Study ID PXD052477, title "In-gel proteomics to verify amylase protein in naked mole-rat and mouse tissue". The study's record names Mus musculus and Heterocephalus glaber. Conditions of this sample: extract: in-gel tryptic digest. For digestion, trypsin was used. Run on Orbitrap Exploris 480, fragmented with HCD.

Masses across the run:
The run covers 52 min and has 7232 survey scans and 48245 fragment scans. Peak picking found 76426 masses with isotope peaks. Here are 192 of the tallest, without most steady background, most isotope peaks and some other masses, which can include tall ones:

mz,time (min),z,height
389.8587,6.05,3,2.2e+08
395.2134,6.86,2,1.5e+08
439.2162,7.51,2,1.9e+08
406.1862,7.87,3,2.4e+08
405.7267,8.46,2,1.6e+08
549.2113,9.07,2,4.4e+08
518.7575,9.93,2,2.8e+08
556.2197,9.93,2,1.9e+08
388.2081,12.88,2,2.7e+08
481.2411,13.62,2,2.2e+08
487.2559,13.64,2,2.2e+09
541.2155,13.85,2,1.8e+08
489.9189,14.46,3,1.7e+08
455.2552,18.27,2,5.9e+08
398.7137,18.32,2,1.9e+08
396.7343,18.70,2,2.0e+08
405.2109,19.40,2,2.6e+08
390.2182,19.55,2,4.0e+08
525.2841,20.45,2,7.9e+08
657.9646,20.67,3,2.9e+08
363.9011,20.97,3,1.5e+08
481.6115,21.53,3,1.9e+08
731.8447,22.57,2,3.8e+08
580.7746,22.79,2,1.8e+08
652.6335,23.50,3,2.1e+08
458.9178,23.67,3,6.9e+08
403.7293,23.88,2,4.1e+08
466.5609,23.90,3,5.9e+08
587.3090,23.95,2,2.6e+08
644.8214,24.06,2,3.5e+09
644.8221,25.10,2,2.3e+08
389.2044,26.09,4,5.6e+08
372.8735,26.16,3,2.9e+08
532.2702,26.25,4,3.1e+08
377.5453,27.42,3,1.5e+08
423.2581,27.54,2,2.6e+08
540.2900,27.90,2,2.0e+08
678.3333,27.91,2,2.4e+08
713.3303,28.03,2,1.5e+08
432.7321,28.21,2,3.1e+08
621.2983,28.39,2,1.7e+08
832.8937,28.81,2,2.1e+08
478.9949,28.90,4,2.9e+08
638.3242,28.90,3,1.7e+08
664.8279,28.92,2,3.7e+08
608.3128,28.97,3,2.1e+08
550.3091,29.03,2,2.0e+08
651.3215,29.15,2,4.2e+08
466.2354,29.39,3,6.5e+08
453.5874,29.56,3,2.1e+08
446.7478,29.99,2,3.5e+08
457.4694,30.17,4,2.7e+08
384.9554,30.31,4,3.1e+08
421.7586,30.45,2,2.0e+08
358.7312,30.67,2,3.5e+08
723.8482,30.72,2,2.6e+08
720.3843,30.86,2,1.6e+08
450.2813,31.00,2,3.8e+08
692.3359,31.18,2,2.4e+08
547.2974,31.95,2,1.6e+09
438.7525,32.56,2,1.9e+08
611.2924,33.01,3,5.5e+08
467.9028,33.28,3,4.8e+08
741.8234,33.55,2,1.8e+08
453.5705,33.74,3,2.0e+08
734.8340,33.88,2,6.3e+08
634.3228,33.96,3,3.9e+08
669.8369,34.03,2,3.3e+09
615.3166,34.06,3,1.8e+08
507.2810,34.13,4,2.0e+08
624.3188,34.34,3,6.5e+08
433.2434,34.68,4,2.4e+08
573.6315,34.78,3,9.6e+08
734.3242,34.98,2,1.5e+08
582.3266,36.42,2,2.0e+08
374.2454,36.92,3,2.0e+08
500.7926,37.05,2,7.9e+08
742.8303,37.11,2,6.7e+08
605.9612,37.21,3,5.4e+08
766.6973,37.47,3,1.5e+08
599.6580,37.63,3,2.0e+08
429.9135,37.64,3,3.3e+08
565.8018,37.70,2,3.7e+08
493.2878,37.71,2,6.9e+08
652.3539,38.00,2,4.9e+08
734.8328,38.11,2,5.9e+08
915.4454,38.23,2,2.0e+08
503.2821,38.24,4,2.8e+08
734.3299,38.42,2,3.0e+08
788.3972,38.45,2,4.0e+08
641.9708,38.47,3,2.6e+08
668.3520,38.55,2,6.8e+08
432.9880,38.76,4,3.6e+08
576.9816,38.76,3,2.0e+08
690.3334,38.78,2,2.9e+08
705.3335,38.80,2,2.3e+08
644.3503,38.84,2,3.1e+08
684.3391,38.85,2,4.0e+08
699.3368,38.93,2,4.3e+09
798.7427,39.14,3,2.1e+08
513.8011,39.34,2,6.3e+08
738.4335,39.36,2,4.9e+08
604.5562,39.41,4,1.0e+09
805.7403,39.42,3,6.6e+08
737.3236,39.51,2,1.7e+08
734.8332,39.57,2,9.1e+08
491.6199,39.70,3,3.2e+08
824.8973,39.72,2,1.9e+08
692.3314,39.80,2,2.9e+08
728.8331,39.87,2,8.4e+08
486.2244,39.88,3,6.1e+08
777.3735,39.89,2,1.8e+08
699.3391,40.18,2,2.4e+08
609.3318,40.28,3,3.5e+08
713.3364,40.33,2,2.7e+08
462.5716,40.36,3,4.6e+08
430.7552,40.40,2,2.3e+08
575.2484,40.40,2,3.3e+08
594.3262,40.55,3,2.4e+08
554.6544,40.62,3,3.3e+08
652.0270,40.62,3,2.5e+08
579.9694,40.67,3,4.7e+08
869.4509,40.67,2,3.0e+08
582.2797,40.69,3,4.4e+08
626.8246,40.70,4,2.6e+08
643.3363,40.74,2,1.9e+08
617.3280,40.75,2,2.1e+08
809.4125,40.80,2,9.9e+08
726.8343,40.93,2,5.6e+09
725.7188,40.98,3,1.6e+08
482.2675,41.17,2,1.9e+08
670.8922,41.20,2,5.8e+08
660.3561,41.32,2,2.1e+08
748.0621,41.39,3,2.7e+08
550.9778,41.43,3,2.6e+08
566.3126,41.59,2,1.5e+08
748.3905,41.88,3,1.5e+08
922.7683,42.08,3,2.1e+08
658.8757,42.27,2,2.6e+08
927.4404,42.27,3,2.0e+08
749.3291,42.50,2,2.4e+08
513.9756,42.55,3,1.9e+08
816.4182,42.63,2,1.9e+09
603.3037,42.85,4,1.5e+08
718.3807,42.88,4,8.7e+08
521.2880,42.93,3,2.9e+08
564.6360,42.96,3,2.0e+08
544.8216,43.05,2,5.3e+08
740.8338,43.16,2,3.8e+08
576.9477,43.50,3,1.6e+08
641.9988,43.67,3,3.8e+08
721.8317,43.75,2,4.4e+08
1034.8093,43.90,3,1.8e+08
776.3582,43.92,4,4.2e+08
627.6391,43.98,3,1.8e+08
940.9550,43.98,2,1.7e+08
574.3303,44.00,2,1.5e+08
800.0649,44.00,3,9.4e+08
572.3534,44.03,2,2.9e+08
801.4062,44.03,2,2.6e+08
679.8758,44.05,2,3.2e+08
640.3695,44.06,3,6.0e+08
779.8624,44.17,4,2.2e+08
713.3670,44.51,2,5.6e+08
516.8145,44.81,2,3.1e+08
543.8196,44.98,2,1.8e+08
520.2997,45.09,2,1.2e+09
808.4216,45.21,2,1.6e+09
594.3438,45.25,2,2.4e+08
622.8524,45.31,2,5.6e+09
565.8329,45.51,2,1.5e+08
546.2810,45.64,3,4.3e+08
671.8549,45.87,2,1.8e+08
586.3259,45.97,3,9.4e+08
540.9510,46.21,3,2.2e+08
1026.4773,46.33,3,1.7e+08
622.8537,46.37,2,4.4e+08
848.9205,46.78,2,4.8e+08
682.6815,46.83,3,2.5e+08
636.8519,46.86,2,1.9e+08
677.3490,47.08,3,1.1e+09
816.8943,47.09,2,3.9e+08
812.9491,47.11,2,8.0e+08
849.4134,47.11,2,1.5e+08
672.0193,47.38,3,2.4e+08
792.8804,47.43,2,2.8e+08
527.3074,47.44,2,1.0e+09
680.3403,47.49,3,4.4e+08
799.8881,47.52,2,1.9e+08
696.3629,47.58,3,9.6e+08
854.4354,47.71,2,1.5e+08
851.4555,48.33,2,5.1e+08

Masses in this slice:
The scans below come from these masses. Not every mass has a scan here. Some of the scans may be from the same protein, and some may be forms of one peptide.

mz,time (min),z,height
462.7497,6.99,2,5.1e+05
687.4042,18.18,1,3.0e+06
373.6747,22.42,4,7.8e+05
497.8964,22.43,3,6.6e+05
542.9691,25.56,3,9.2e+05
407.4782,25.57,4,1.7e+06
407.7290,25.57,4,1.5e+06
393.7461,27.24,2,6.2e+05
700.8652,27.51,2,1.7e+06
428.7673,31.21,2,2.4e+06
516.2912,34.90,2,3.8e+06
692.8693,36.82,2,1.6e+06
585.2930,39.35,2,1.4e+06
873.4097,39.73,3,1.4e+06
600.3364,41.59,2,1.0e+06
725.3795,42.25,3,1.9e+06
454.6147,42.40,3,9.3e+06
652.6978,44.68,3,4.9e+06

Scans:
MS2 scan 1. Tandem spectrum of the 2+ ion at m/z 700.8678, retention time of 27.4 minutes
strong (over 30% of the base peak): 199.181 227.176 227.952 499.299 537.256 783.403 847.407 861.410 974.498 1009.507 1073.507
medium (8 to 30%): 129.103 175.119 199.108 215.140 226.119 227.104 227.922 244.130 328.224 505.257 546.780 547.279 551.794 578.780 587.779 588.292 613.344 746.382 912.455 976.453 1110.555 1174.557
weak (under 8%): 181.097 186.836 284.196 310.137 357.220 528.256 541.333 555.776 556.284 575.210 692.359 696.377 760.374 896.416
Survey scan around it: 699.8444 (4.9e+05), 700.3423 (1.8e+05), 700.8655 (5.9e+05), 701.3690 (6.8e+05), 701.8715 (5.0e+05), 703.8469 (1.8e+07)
Matched peaks:
ion	m/z
y1+ +R	175.119
y4+ +PQV	499.299
y5+ +N	613.344
y6+ +M(ox)	760.374
y7+ +S	847.407
y8+ +E	976.453
y9+ +P	1073.507
y9++	537.256
y10+ +T	1174.557
y10++	587.779
b2+ +IL	227.176
b3+ +T	328.224
y6-CH4SO+	696.377
y8-CH4SO+	912.455
y9-CH4SO+	1009.507
y9-CH4SO++	505.257
y9-H2O++	528.256
y10-CH4SO+	1110.555
y10-H2O++	578.780
a2+	199.181
p-NH3++	692.359
internal TP-H2O	181.097
internal TP	199.108
internal LT	215.140
internal PQ	226.119
internal PE	227.104
internal PESM(ox)N	575.210
Likeliest peptide: ILTPESM(ox)NPQVR (confident, 99%)

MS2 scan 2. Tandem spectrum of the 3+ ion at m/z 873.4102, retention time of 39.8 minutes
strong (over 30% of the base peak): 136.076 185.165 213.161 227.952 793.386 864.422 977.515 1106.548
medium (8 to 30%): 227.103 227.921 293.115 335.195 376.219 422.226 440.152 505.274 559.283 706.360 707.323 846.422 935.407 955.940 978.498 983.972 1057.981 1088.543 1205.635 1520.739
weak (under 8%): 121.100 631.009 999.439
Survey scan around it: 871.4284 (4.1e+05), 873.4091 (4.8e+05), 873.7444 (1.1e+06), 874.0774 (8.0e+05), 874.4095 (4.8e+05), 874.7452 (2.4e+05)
Matched peaks:
ion	m/z
y3+ +TSK	335.195
y4+ +S	422.226
y5+ +H	559.283
y6+ +F	706.360
y7+ +S	793.386
y8+ +A	864.422
y9+ +L	977.515
y10+ +E	1106.548
y11+ +V	1205.635
y14+ +SNN	1520.739
y18++	983.972
b2+ +VL	213.161
b3+ +Y	376.219
b4+ +E	505.274
b8+	935.407
y8-H2O+	846.422
y10-H2O+	1088.543
a2+	185.165
internal PE	227.103
internal YE	293.115
internal YEM(ox)	440.152
immonium Y	136.076
Likeliest peptide: VLYEM(ox)GPEYSNNVELASFHSTSK (confident, 99%)

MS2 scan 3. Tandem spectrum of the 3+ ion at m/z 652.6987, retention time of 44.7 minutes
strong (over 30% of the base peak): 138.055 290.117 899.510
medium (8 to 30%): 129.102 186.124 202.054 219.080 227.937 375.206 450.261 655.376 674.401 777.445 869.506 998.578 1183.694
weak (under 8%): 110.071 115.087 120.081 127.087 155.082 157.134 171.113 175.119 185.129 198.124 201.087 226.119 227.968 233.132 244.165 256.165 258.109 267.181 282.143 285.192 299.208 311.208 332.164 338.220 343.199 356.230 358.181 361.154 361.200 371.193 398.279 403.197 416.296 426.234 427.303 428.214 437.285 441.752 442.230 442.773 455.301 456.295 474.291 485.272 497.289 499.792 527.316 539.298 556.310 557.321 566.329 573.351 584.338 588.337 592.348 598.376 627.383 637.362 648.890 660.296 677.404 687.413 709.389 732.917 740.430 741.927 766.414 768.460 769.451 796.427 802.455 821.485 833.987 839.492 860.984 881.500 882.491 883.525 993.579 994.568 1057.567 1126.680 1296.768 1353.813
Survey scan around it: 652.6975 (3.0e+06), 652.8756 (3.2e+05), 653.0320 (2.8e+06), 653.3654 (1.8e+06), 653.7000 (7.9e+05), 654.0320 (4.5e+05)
Matched peaks:
ion	m/z
y1+ +R	175.119
y2+ +W	361.200
y3+ +L	474.291
y4+ +V	573.351
y5+ +T	674.401
y6+ +Q	802.455
y7+ +P	899.510
y7++	450.261
y8+ +V	998.578
y8++	499.792
y9+ +K	1126.680
y10+ +G	1183.694
y10++	592.348
y11+ +L	1296.768
y11++	648.890
y12+ +G	1353.813
y12++	677.404
y13++ +E	741.927
y14++ +A	777.445
y15++ +I	833.987
y16++ +A	869.506
b2+ +AM(ox)	219.080
b3+ +A	290.117
b4+ +I	403.197
b7+ +AEG	660.296
b11+	1057.567
y7-H2O+	881.500
y7-NH3+	882.491
y7-NH3++	441.752
y13-H2O++	732.917
y16-NH3++	860.984
b2-CH4SO+	155.082
b3-CH4SO+	226.119
b8-CH4SO+	709.389
b9-CH4SO+	766.414
b11-CH4SO+	993.579
a4+	375.206
internal AI-CO	157.134
internal GL	171.113
internal AI	185.129
internal GK	186.124
internal AE	201.087
internal AIA	256.165
internal AEG	258.109
internal GKV	285.192
internal LGK	299.208
internal M(ox)AI	332.164
internal GLGK	356.230
internal IAEG	371.193
internal LGKV	398.279
internal VPQT	426.234
Likeliest peptide: AM(ox)AIAEGLGKVPQTVLWR (confident, 99%)

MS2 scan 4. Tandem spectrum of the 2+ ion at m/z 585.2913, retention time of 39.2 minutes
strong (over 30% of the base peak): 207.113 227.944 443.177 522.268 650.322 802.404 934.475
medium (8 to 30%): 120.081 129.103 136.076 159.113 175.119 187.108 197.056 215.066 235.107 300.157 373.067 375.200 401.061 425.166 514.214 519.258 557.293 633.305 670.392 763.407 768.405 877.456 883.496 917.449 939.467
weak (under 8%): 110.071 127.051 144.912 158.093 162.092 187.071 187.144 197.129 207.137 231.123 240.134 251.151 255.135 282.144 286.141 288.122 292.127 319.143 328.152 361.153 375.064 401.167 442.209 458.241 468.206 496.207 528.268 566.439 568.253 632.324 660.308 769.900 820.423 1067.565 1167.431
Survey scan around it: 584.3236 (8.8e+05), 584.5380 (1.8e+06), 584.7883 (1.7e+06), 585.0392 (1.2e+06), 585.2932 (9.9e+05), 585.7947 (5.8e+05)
Matched peaks:
ion	m/z
y1+ +R	175.119
y3+ +AE	375.200
y4+ +F	522.268
y5+ +Q	650.322
y6+ +L	763.407
y7+ +N	877.456
y8+ +G	934.475
b2+ +SF	235.107
b3+ +G	292.127
b5+ +NL	519.258
y1-NH3+	158.093
y5-H2O+	632.324
y5-NH3+	633.305
y8-NH3+	917.449
a2+	207.113
internal FGN	319.143
immonium F	120.081
Likeliest peptide: SFGNLQFAER via the M+1 peak (confident, 99%)

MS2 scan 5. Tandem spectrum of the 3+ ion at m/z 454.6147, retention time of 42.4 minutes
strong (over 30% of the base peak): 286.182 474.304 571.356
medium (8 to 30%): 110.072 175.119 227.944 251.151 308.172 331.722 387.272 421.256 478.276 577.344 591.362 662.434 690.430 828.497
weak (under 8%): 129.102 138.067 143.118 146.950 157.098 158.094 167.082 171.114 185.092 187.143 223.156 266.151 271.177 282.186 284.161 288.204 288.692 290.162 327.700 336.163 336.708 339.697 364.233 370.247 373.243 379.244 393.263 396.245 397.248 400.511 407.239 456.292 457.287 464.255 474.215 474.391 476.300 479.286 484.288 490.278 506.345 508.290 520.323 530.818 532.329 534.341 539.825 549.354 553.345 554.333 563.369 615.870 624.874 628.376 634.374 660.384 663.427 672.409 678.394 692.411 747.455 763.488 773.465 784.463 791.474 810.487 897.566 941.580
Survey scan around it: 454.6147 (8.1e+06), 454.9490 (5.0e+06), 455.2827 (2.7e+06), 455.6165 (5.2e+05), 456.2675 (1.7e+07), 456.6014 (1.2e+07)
Matched peaks: no ion series assigned
Likeliest peptide: unassigned

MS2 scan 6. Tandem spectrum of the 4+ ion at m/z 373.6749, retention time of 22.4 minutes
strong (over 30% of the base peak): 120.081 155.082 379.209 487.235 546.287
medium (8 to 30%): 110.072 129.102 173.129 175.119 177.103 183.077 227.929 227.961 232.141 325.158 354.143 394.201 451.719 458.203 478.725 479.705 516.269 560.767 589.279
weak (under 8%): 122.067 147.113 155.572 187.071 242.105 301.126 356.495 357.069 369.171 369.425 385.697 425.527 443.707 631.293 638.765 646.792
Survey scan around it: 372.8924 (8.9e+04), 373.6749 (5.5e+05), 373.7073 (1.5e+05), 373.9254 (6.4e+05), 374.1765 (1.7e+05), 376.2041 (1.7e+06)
Matched peaks:
ion	m/z
y1+ +R	175.119
y2+ +G	232.141
y3+ +F	379.209
y4+ +H	516.269
y5+ +D	631.293
y6++ +R	394.201
y7++ +D	451.719
y8++ +A	487.235
y8+++	325.158
y9++ +F	560.767
y10++ +G	589.279
y11++ +D	646.792
y8-NH3++	478.725
b2-NH3+	183.077
b4-H2O+	354.143
b9-H2O++	479.705
p-H2O++++	369.171
internal AD	187.071
internal ADRD	458.203
immonium H	110.072
immonium F	120.081
p-H2O++++ isotope	369.425
Likeliest peptide: QADGFADRDHFGR (confident, 99%)

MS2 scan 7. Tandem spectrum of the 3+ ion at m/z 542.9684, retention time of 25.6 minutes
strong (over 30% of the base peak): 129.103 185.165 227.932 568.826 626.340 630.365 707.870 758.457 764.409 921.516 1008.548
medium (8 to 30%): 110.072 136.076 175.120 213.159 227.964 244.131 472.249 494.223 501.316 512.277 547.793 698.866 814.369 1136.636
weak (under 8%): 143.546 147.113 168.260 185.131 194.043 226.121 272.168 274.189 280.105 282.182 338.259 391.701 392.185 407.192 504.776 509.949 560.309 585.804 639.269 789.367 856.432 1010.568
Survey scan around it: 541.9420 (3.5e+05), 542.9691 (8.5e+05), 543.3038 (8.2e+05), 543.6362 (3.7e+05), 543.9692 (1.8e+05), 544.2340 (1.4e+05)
Matched peaks:
ion	m/z
y1+ +R	175.120
y2+ +V	274.189
y4+ +NI	501.316
y5+ +E	630.365
y6+ +K	758.457
y7+ +Y	921.516
y8+ +S	1008.548
y8++	504.776
y9+ +K	1136.636
y9++	568.826
y10++ +D	626.340
y11++ +Y	707.870
y11+++	472.249
y12++ +I	764.409
b2+ +VI	213.159
y9-NH3++	560.309
y11-H2O++	698.866
a2+	185.165
internal DK	244.131
internal IYD	392.185
internal YDK	407.192
internal YDKS	494.223
immonium Y	136.076
Likeliest peptide: VIYDKSYKENIVR (confident, 99%)

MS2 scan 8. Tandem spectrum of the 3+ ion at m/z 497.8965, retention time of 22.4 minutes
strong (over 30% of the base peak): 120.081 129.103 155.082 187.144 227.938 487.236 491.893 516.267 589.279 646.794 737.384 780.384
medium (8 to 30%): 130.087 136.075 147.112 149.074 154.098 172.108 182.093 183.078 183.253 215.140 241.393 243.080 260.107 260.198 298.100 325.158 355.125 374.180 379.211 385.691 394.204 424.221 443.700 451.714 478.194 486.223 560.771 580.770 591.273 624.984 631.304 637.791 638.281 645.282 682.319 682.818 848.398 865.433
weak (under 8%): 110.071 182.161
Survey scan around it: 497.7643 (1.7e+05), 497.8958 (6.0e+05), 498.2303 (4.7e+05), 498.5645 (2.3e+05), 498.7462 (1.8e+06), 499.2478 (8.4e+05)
The same neutral mass as scan 6, at another charge and at about the same time. Recurring here: scan 6's y4+, y5+, y6++, y7++, y8++, y9++, y10++ and y11++.
Matched peaks:
ion	m/z
y3+ +FGR	379.211
y4+ +H	516.267
y5+ +D	631.304
y6++ +R	394.204
y7++ +D	451.714
y8++ +A	487.236
y9++ +F	560.771
y10++ +G	589.279
y11++ +D	646.794
y12++ +A	682.319
y6-NH3++	385.691
y10-NH3++	580.770
y11-H2O++	637.791
y11-NH3++	638.281
b2-H2O+	182.093
b2-NH3+	183.078
b3-NH3+	298.100
b4-NH3+	355.125
a2+	172.108
p-H2O+++	491.893
immonium H	110.071
immonium F	120.081
y12++ isotope	682.818
Likeliest peptide: QADGFADRDHFGR (confident, 99%)

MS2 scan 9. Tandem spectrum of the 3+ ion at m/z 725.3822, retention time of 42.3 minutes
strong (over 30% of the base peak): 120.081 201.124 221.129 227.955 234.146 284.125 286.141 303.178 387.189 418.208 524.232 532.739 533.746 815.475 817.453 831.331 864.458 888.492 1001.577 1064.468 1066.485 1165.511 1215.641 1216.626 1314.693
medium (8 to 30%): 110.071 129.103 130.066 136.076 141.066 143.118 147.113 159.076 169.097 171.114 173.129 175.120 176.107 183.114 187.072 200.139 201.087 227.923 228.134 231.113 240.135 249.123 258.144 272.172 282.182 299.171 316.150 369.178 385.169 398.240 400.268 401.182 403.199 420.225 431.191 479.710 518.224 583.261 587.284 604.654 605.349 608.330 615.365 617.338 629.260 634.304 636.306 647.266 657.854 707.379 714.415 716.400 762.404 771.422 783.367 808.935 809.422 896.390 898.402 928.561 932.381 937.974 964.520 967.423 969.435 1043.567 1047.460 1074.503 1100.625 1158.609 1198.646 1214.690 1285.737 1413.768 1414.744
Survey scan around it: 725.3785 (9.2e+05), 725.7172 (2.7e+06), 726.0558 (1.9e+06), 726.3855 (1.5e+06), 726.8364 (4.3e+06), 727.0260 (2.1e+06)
Matched peaks:
ion	m/z
y1+ +R	175.120
y2+ +Q	303.178
y3+ +D	418.208
y5+ +AK	617.338
y6+ +V	716.400
y7+ +T	817.453
y8+ +A	888.492
y9+ +L	1001.577
y11+ +NV	1214.690
y12+ +A	1285.737
y17++	864.458
y18++ +M(ox)	937.974
b2+ +IS	201.124
b11+	1074.503
y3-NH3+	401.182
b2-H2O+	183.114
b3-H2O+	282.182
a2+	173.129
internal ANVL	398.240
Likeliest peptide: ISVM(ox)GGEQAANVLATVAKDQR (confident, 99%)
Looks chimeric with: FTGSAGIQVVGDDLTVTNPKR [z=3] - b2+ 249.123, y3+ 400.268, y7+ 815.475, y8+ 928.561, y10+ 1158.609, y11+ 1215.641, y13+ 1413.768

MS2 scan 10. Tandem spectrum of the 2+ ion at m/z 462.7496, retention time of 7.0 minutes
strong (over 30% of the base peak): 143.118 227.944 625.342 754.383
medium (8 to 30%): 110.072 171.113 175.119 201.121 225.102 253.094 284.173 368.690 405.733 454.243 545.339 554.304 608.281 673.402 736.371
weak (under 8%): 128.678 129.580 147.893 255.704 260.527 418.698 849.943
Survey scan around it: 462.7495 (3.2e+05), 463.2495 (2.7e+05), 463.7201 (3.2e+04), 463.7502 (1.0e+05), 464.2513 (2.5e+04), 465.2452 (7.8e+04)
Matched peaks:
ion	m/z
y2+ +HK	284.173
y5+ +AQA	554.304
y6+ +A	625.342
y7+ +E	754.383
b2+ +AV	171.113
y7-H2O+	736.371
y7-H2O++	368.690
a2+	143.118
immonium H	110.072
Likeliest peptide: AVEAAQAHK (confident, 98%)

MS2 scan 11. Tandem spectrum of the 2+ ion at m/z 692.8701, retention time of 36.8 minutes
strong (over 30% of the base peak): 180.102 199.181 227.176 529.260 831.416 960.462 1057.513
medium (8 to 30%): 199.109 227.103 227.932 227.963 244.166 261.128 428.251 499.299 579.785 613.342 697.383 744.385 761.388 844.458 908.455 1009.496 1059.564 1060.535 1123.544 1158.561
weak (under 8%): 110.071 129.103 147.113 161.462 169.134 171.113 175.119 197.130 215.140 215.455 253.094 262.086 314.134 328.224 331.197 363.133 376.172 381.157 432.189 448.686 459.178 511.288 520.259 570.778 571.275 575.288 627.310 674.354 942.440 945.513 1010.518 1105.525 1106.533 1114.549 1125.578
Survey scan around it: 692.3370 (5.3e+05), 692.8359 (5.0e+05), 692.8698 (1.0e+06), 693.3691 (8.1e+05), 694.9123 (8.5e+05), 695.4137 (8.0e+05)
Against scan 1, this peptide measures about 16.00 Da lighter. The peaks in common include scan 1's b2+, b3+, y1+, y4+ and y5+. Moved by the same mass, divided by the ion's charge: that scan's y6+ to 744.385, y7+ to 831.416, y8+ to 960.462, y9+ to 1057.513, y9++ to 529.260.
Matched peaks:
ion	m/z
y1+ +R	175.119
y4+ +PQV	499.299
y5+ +N	613.342
y6+ +M	744.385
y7+ +S	831.416
y8+ +E	960.462
y9+ +P	1057.513
y9++	529.260
y10+ +T	1158.561
y10++	579.785
b2+ +IL	227.176
b3+ +T	328.224
y9-H2O++	520.259
y10-H2O++	570.778
y10-NH3++	571.275
a2+	199.181
internal TP-CO	171.113
internal LT-H2O	197.130
internal TP	199.109
internal LT	215.140
internal PE	227.103
internal PES	314.134
Likeliest peptide: ILTPESMNPQVR (confident, 99%)
Looks chimeric with: IM(ox)NTFSVM(ox)PSPK [z=2] - y1+ 147.113, y2+ 244.166, b2+ 261.128, y3+ 331.197, y4+ 428.251, y5+ 575.288, y6+ 674.354, y7+ 761.388, y8+ 908.455, y10+ 1123.544

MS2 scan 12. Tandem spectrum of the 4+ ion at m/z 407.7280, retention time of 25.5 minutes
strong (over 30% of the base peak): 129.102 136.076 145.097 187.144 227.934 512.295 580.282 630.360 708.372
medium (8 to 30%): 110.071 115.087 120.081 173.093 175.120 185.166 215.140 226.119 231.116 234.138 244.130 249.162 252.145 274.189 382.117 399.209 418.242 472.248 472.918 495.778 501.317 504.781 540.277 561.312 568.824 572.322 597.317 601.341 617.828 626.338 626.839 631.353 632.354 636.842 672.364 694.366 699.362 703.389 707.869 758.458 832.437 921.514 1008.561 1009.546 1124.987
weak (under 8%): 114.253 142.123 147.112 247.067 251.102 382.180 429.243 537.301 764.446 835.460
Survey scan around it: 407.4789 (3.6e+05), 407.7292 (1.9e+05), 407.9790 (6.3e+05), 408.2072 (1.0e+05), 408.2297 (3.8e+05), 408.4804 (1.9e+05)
Matched peaks:
ion	m/z
y1+ +R	175.120
y2+ +V	274.189
y4+ +NI	501.317
y5+ +E	630.360
y6+ +K	758.458
y7+ +Y	921.514
y8+ +S	1008.561
y8++	504.781
y9++ +K	568.824
y10++ +D	626.338
y11++ +Y	707.869
y11+++	472.248
y8-H2O++	495.778
y10-NH3++	617.828
y11-NH3++	699.362
b5-H2O+	601.341
a2+	185.166
immonium Y	136.076
y10++ isotope	626.839
y11++ isotope	708.372
Likeliest peptide: VIYDKSYKENIVR via the M+1 peak (confident, 99%)

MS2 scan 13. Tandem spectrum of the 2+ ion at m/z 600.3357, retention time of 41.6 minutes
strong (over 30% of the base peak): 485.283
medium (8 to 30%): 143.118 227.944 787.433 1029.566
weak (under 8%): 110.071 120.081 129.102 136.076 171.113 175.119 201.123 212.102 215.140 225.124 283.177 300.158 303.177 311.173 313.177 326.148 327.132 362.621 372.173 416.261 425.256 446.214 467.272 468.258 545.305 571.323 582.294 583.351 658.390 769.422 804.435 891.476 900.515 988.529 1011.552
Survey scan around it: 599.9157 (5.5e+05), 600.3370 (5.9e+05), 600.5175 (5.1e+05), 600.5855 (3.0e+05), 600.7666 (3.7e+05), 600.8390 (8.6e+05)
Matched peaks:
ion	m/z
y1+ +R	175.119
y2+ +Q	303.177
y3+ +L	416.261
y4+ +E	545.305
y5+ +L	658.390
y6+ +E	787.433
y7+ +I	900.515
y8+ +E	1029.566
b2+ +AV	171.113
b3+ +E	300.158
y6-H2O+	769.422
y8-H2O+	1011.552
a2+	143.118
Likeliest peptide: AVEIELELQR (confident, 99%)

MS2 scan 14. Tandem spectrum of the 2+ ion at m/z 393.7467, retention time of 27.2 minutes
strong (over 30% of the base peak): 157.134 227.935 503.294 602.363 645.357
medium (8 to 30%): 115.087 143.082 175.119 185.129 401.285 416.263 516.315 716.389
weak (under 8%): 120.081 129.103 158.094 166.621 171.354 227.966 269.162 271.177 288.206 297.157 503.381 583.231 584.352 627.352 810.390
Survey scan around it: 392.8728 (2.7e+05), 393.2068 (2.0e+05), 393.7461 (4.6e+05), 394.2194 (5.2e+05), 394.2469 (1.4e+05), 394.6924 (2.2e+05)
Matched peaks:
ion	m/z
y1+ +R	175.119
y2+ +L	288.206
y3+ +Q	416.263
y4+ +S	503.294
y5+ +V	602.363
b2+ +AL	185.129
y1-NH3+	158.094
y2-NH3+	271.177
y5-H2O+	584.352
a2+	157.134
Likeliest peptide: ALVSQLR (confident, 99%)

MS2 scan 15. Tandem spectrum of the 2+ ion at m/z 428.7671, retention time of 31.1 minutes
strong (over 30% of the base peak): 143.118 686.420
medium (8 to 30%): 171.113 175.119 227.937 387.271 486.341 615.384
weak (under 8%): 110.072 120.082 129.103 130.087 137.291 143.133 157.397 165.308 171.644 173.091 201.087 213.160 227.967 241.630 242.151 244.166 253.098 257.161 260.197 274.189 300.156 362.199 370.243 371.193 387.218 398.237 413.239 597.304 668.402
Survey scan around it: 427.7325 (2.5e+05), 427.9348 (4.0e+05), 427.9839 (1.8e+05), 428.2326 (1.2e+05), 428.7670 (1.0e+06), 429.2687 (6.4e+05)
Matched peaks:
ion	m/z
y1+ +R	175.119
y2+ +V	274.189
y3+ +L	387.271
y4+ +V	486.341
y5+ +E	615.384
y6+ +A	686.420
b2+ +AV	171.113
b3+ +A	242.151
b4+ +E	371.193
y2-NH3+	257.161
y3-NH3+	370.243
a2+	143.118
internal AE-CO	173.091
internal AE	201.087
internal VL	213.160
internal VAE	300.156
internal AEVL	413.239
Likeliest peptide: AVAEVLVR (confident, 99%)

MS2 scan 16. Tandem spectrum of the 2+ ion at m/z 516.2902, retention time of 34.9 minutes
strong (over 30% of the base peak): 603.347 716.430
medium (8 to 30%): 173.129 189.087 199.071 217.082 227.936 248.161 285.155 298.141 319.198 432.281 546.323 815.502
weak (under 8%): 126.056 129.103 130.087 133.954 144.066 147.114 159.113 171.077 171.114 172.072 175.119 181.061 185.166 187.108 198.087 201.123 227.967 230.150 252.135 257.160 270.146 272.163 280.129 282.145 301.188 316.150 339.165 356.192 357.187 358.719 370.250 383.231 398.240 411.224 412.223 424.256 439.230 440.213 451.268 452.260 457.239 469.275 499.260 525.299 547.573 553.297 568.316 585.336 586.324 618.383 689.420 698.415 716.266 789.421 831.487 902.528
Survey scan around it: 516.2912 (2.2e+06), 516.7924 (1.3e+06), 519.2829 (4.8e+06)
Matched peaks:
ion	m/z
y1+ +K	147.114
y2+ +T	248.161
y3+ +A	319.198
y4+ +L	432.281
y5+ +N	546.323
y6+ +G	603.347
y7+ +L	716.430
y7++	358.719
y8+ +V	815.502
y9+ +S	902.528
b2+ +ES	217.082
b3+ +V	316.150
y1-H2O+	129.103
y1-NH3+	130.087
y2-H2O+	230.150
y3-H2O+	301.188
y6-H2O+	585.336
y6-NH3+	586.324
y7-H2O+	698.415
b2-H2O+	199.071
b3-H2O+	298.141
b4-H2O+	411.224
a2+	189.087
internal SV-CO	159.113
internal LG	171.114
internal GN	172.072
internal SV	187.108
internal LGN	285.155
internal GNLA	356.192
internal LGNL	398.240
Likeliest peptide: ESVLGNLATK (confident, 99%)

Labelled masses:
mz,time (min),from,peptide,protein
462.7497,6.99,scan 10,AVEAAQAHK,alanine transaminase (G5BAE5)
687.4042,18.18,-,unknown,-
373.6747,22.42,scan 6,QADGFADRDHFGR,"Methylcrotonoyl-CoA carboxylase beta chain, mitochondrial (G5C0H5)"
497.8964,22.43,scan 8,QADGFADRDHFGR,"Methylcrotonoyl-CoA carboxylase beta chain, mitochondrial (G5C0H5)"
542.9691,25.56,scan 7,VIYDKSYKENIVR,a variant or close relative of glucuronosyltransferase (A0AAX6QPJ7)
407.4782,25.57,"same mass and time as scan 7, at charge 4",VIYDKSYKENIVR,a variant or close relative of glucuronosyltransferase (A0AAX6QPJ7)
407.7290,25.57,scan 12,VIYDKSYKENIVR via the M+1 peak,a variant or close relative of glucuronosyltransferase (A0AAX6QPJ7)
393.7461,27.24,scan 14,ALVSQLR,"Methylcrotonoyl-CoA carboxylase beta chain, mitochondrial (G5C0H5)"
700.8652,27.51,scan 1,ILTPESM(ox)NPQVR,alanine transaminase (G5BAE5)
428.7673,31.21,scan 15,AVAEVLVR,Sh3gl1
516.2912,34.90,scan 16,ESVLGNLATK,alanine transaminase (G5BAE5)
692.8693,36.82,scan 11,ILTPESMNPQVR,alanine transaminase (G5BAE5)
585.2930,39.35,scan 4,SFGNLQFAER via the M+1 peak,glucuronosyltransferase (A0AAX6QPJ7)
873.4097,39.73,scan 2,VLYEM(ox)GPEYSNNVELASFHSTSK,alanine transaminase (G5BAE5)
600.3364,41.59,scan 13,AVEIELELQR,alanine transaminase (G5BAE5)
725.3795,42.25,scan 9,ISVM(ox)GGEQAANVLATVAKDQR,"Methylcrotonoyl-CoA carboxylase beta chain, mitochondrial (G5C0H5)"
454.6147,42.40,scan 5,unknown,-
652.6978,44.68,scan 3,AM(ox)AIAEGLGKVPQTVLWR,glucuronosyltransferase (A0AAX6QPJ7)

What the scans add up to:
- Scans 1, 2, 10, 11, 13 and 16: 5 peptides of alanine transaminase (GW7_11743, G5BAE5, Heterocephalus glaber). These scans cover residues 55-66, 80-89, 327-349, 415-424 and 459-467 of its 531 residues.
- Scans 3, 4, 7 and 12: 3 peptides of glucuronosyltransferase (LOC101707823, A0AAX6QPJ7, Heterocephalus glaber) or of its close relatives.
- Scans 6, 8, 9 and 14: 3 peptides of Methylcrotonoyl-CoA carboxylase beta chain, mitochondrial (GW7_11004, G5C0H5, Heterocephalus glaber). These scans cover residues 51-57, 181-193 and 473-493 of its 566 residues.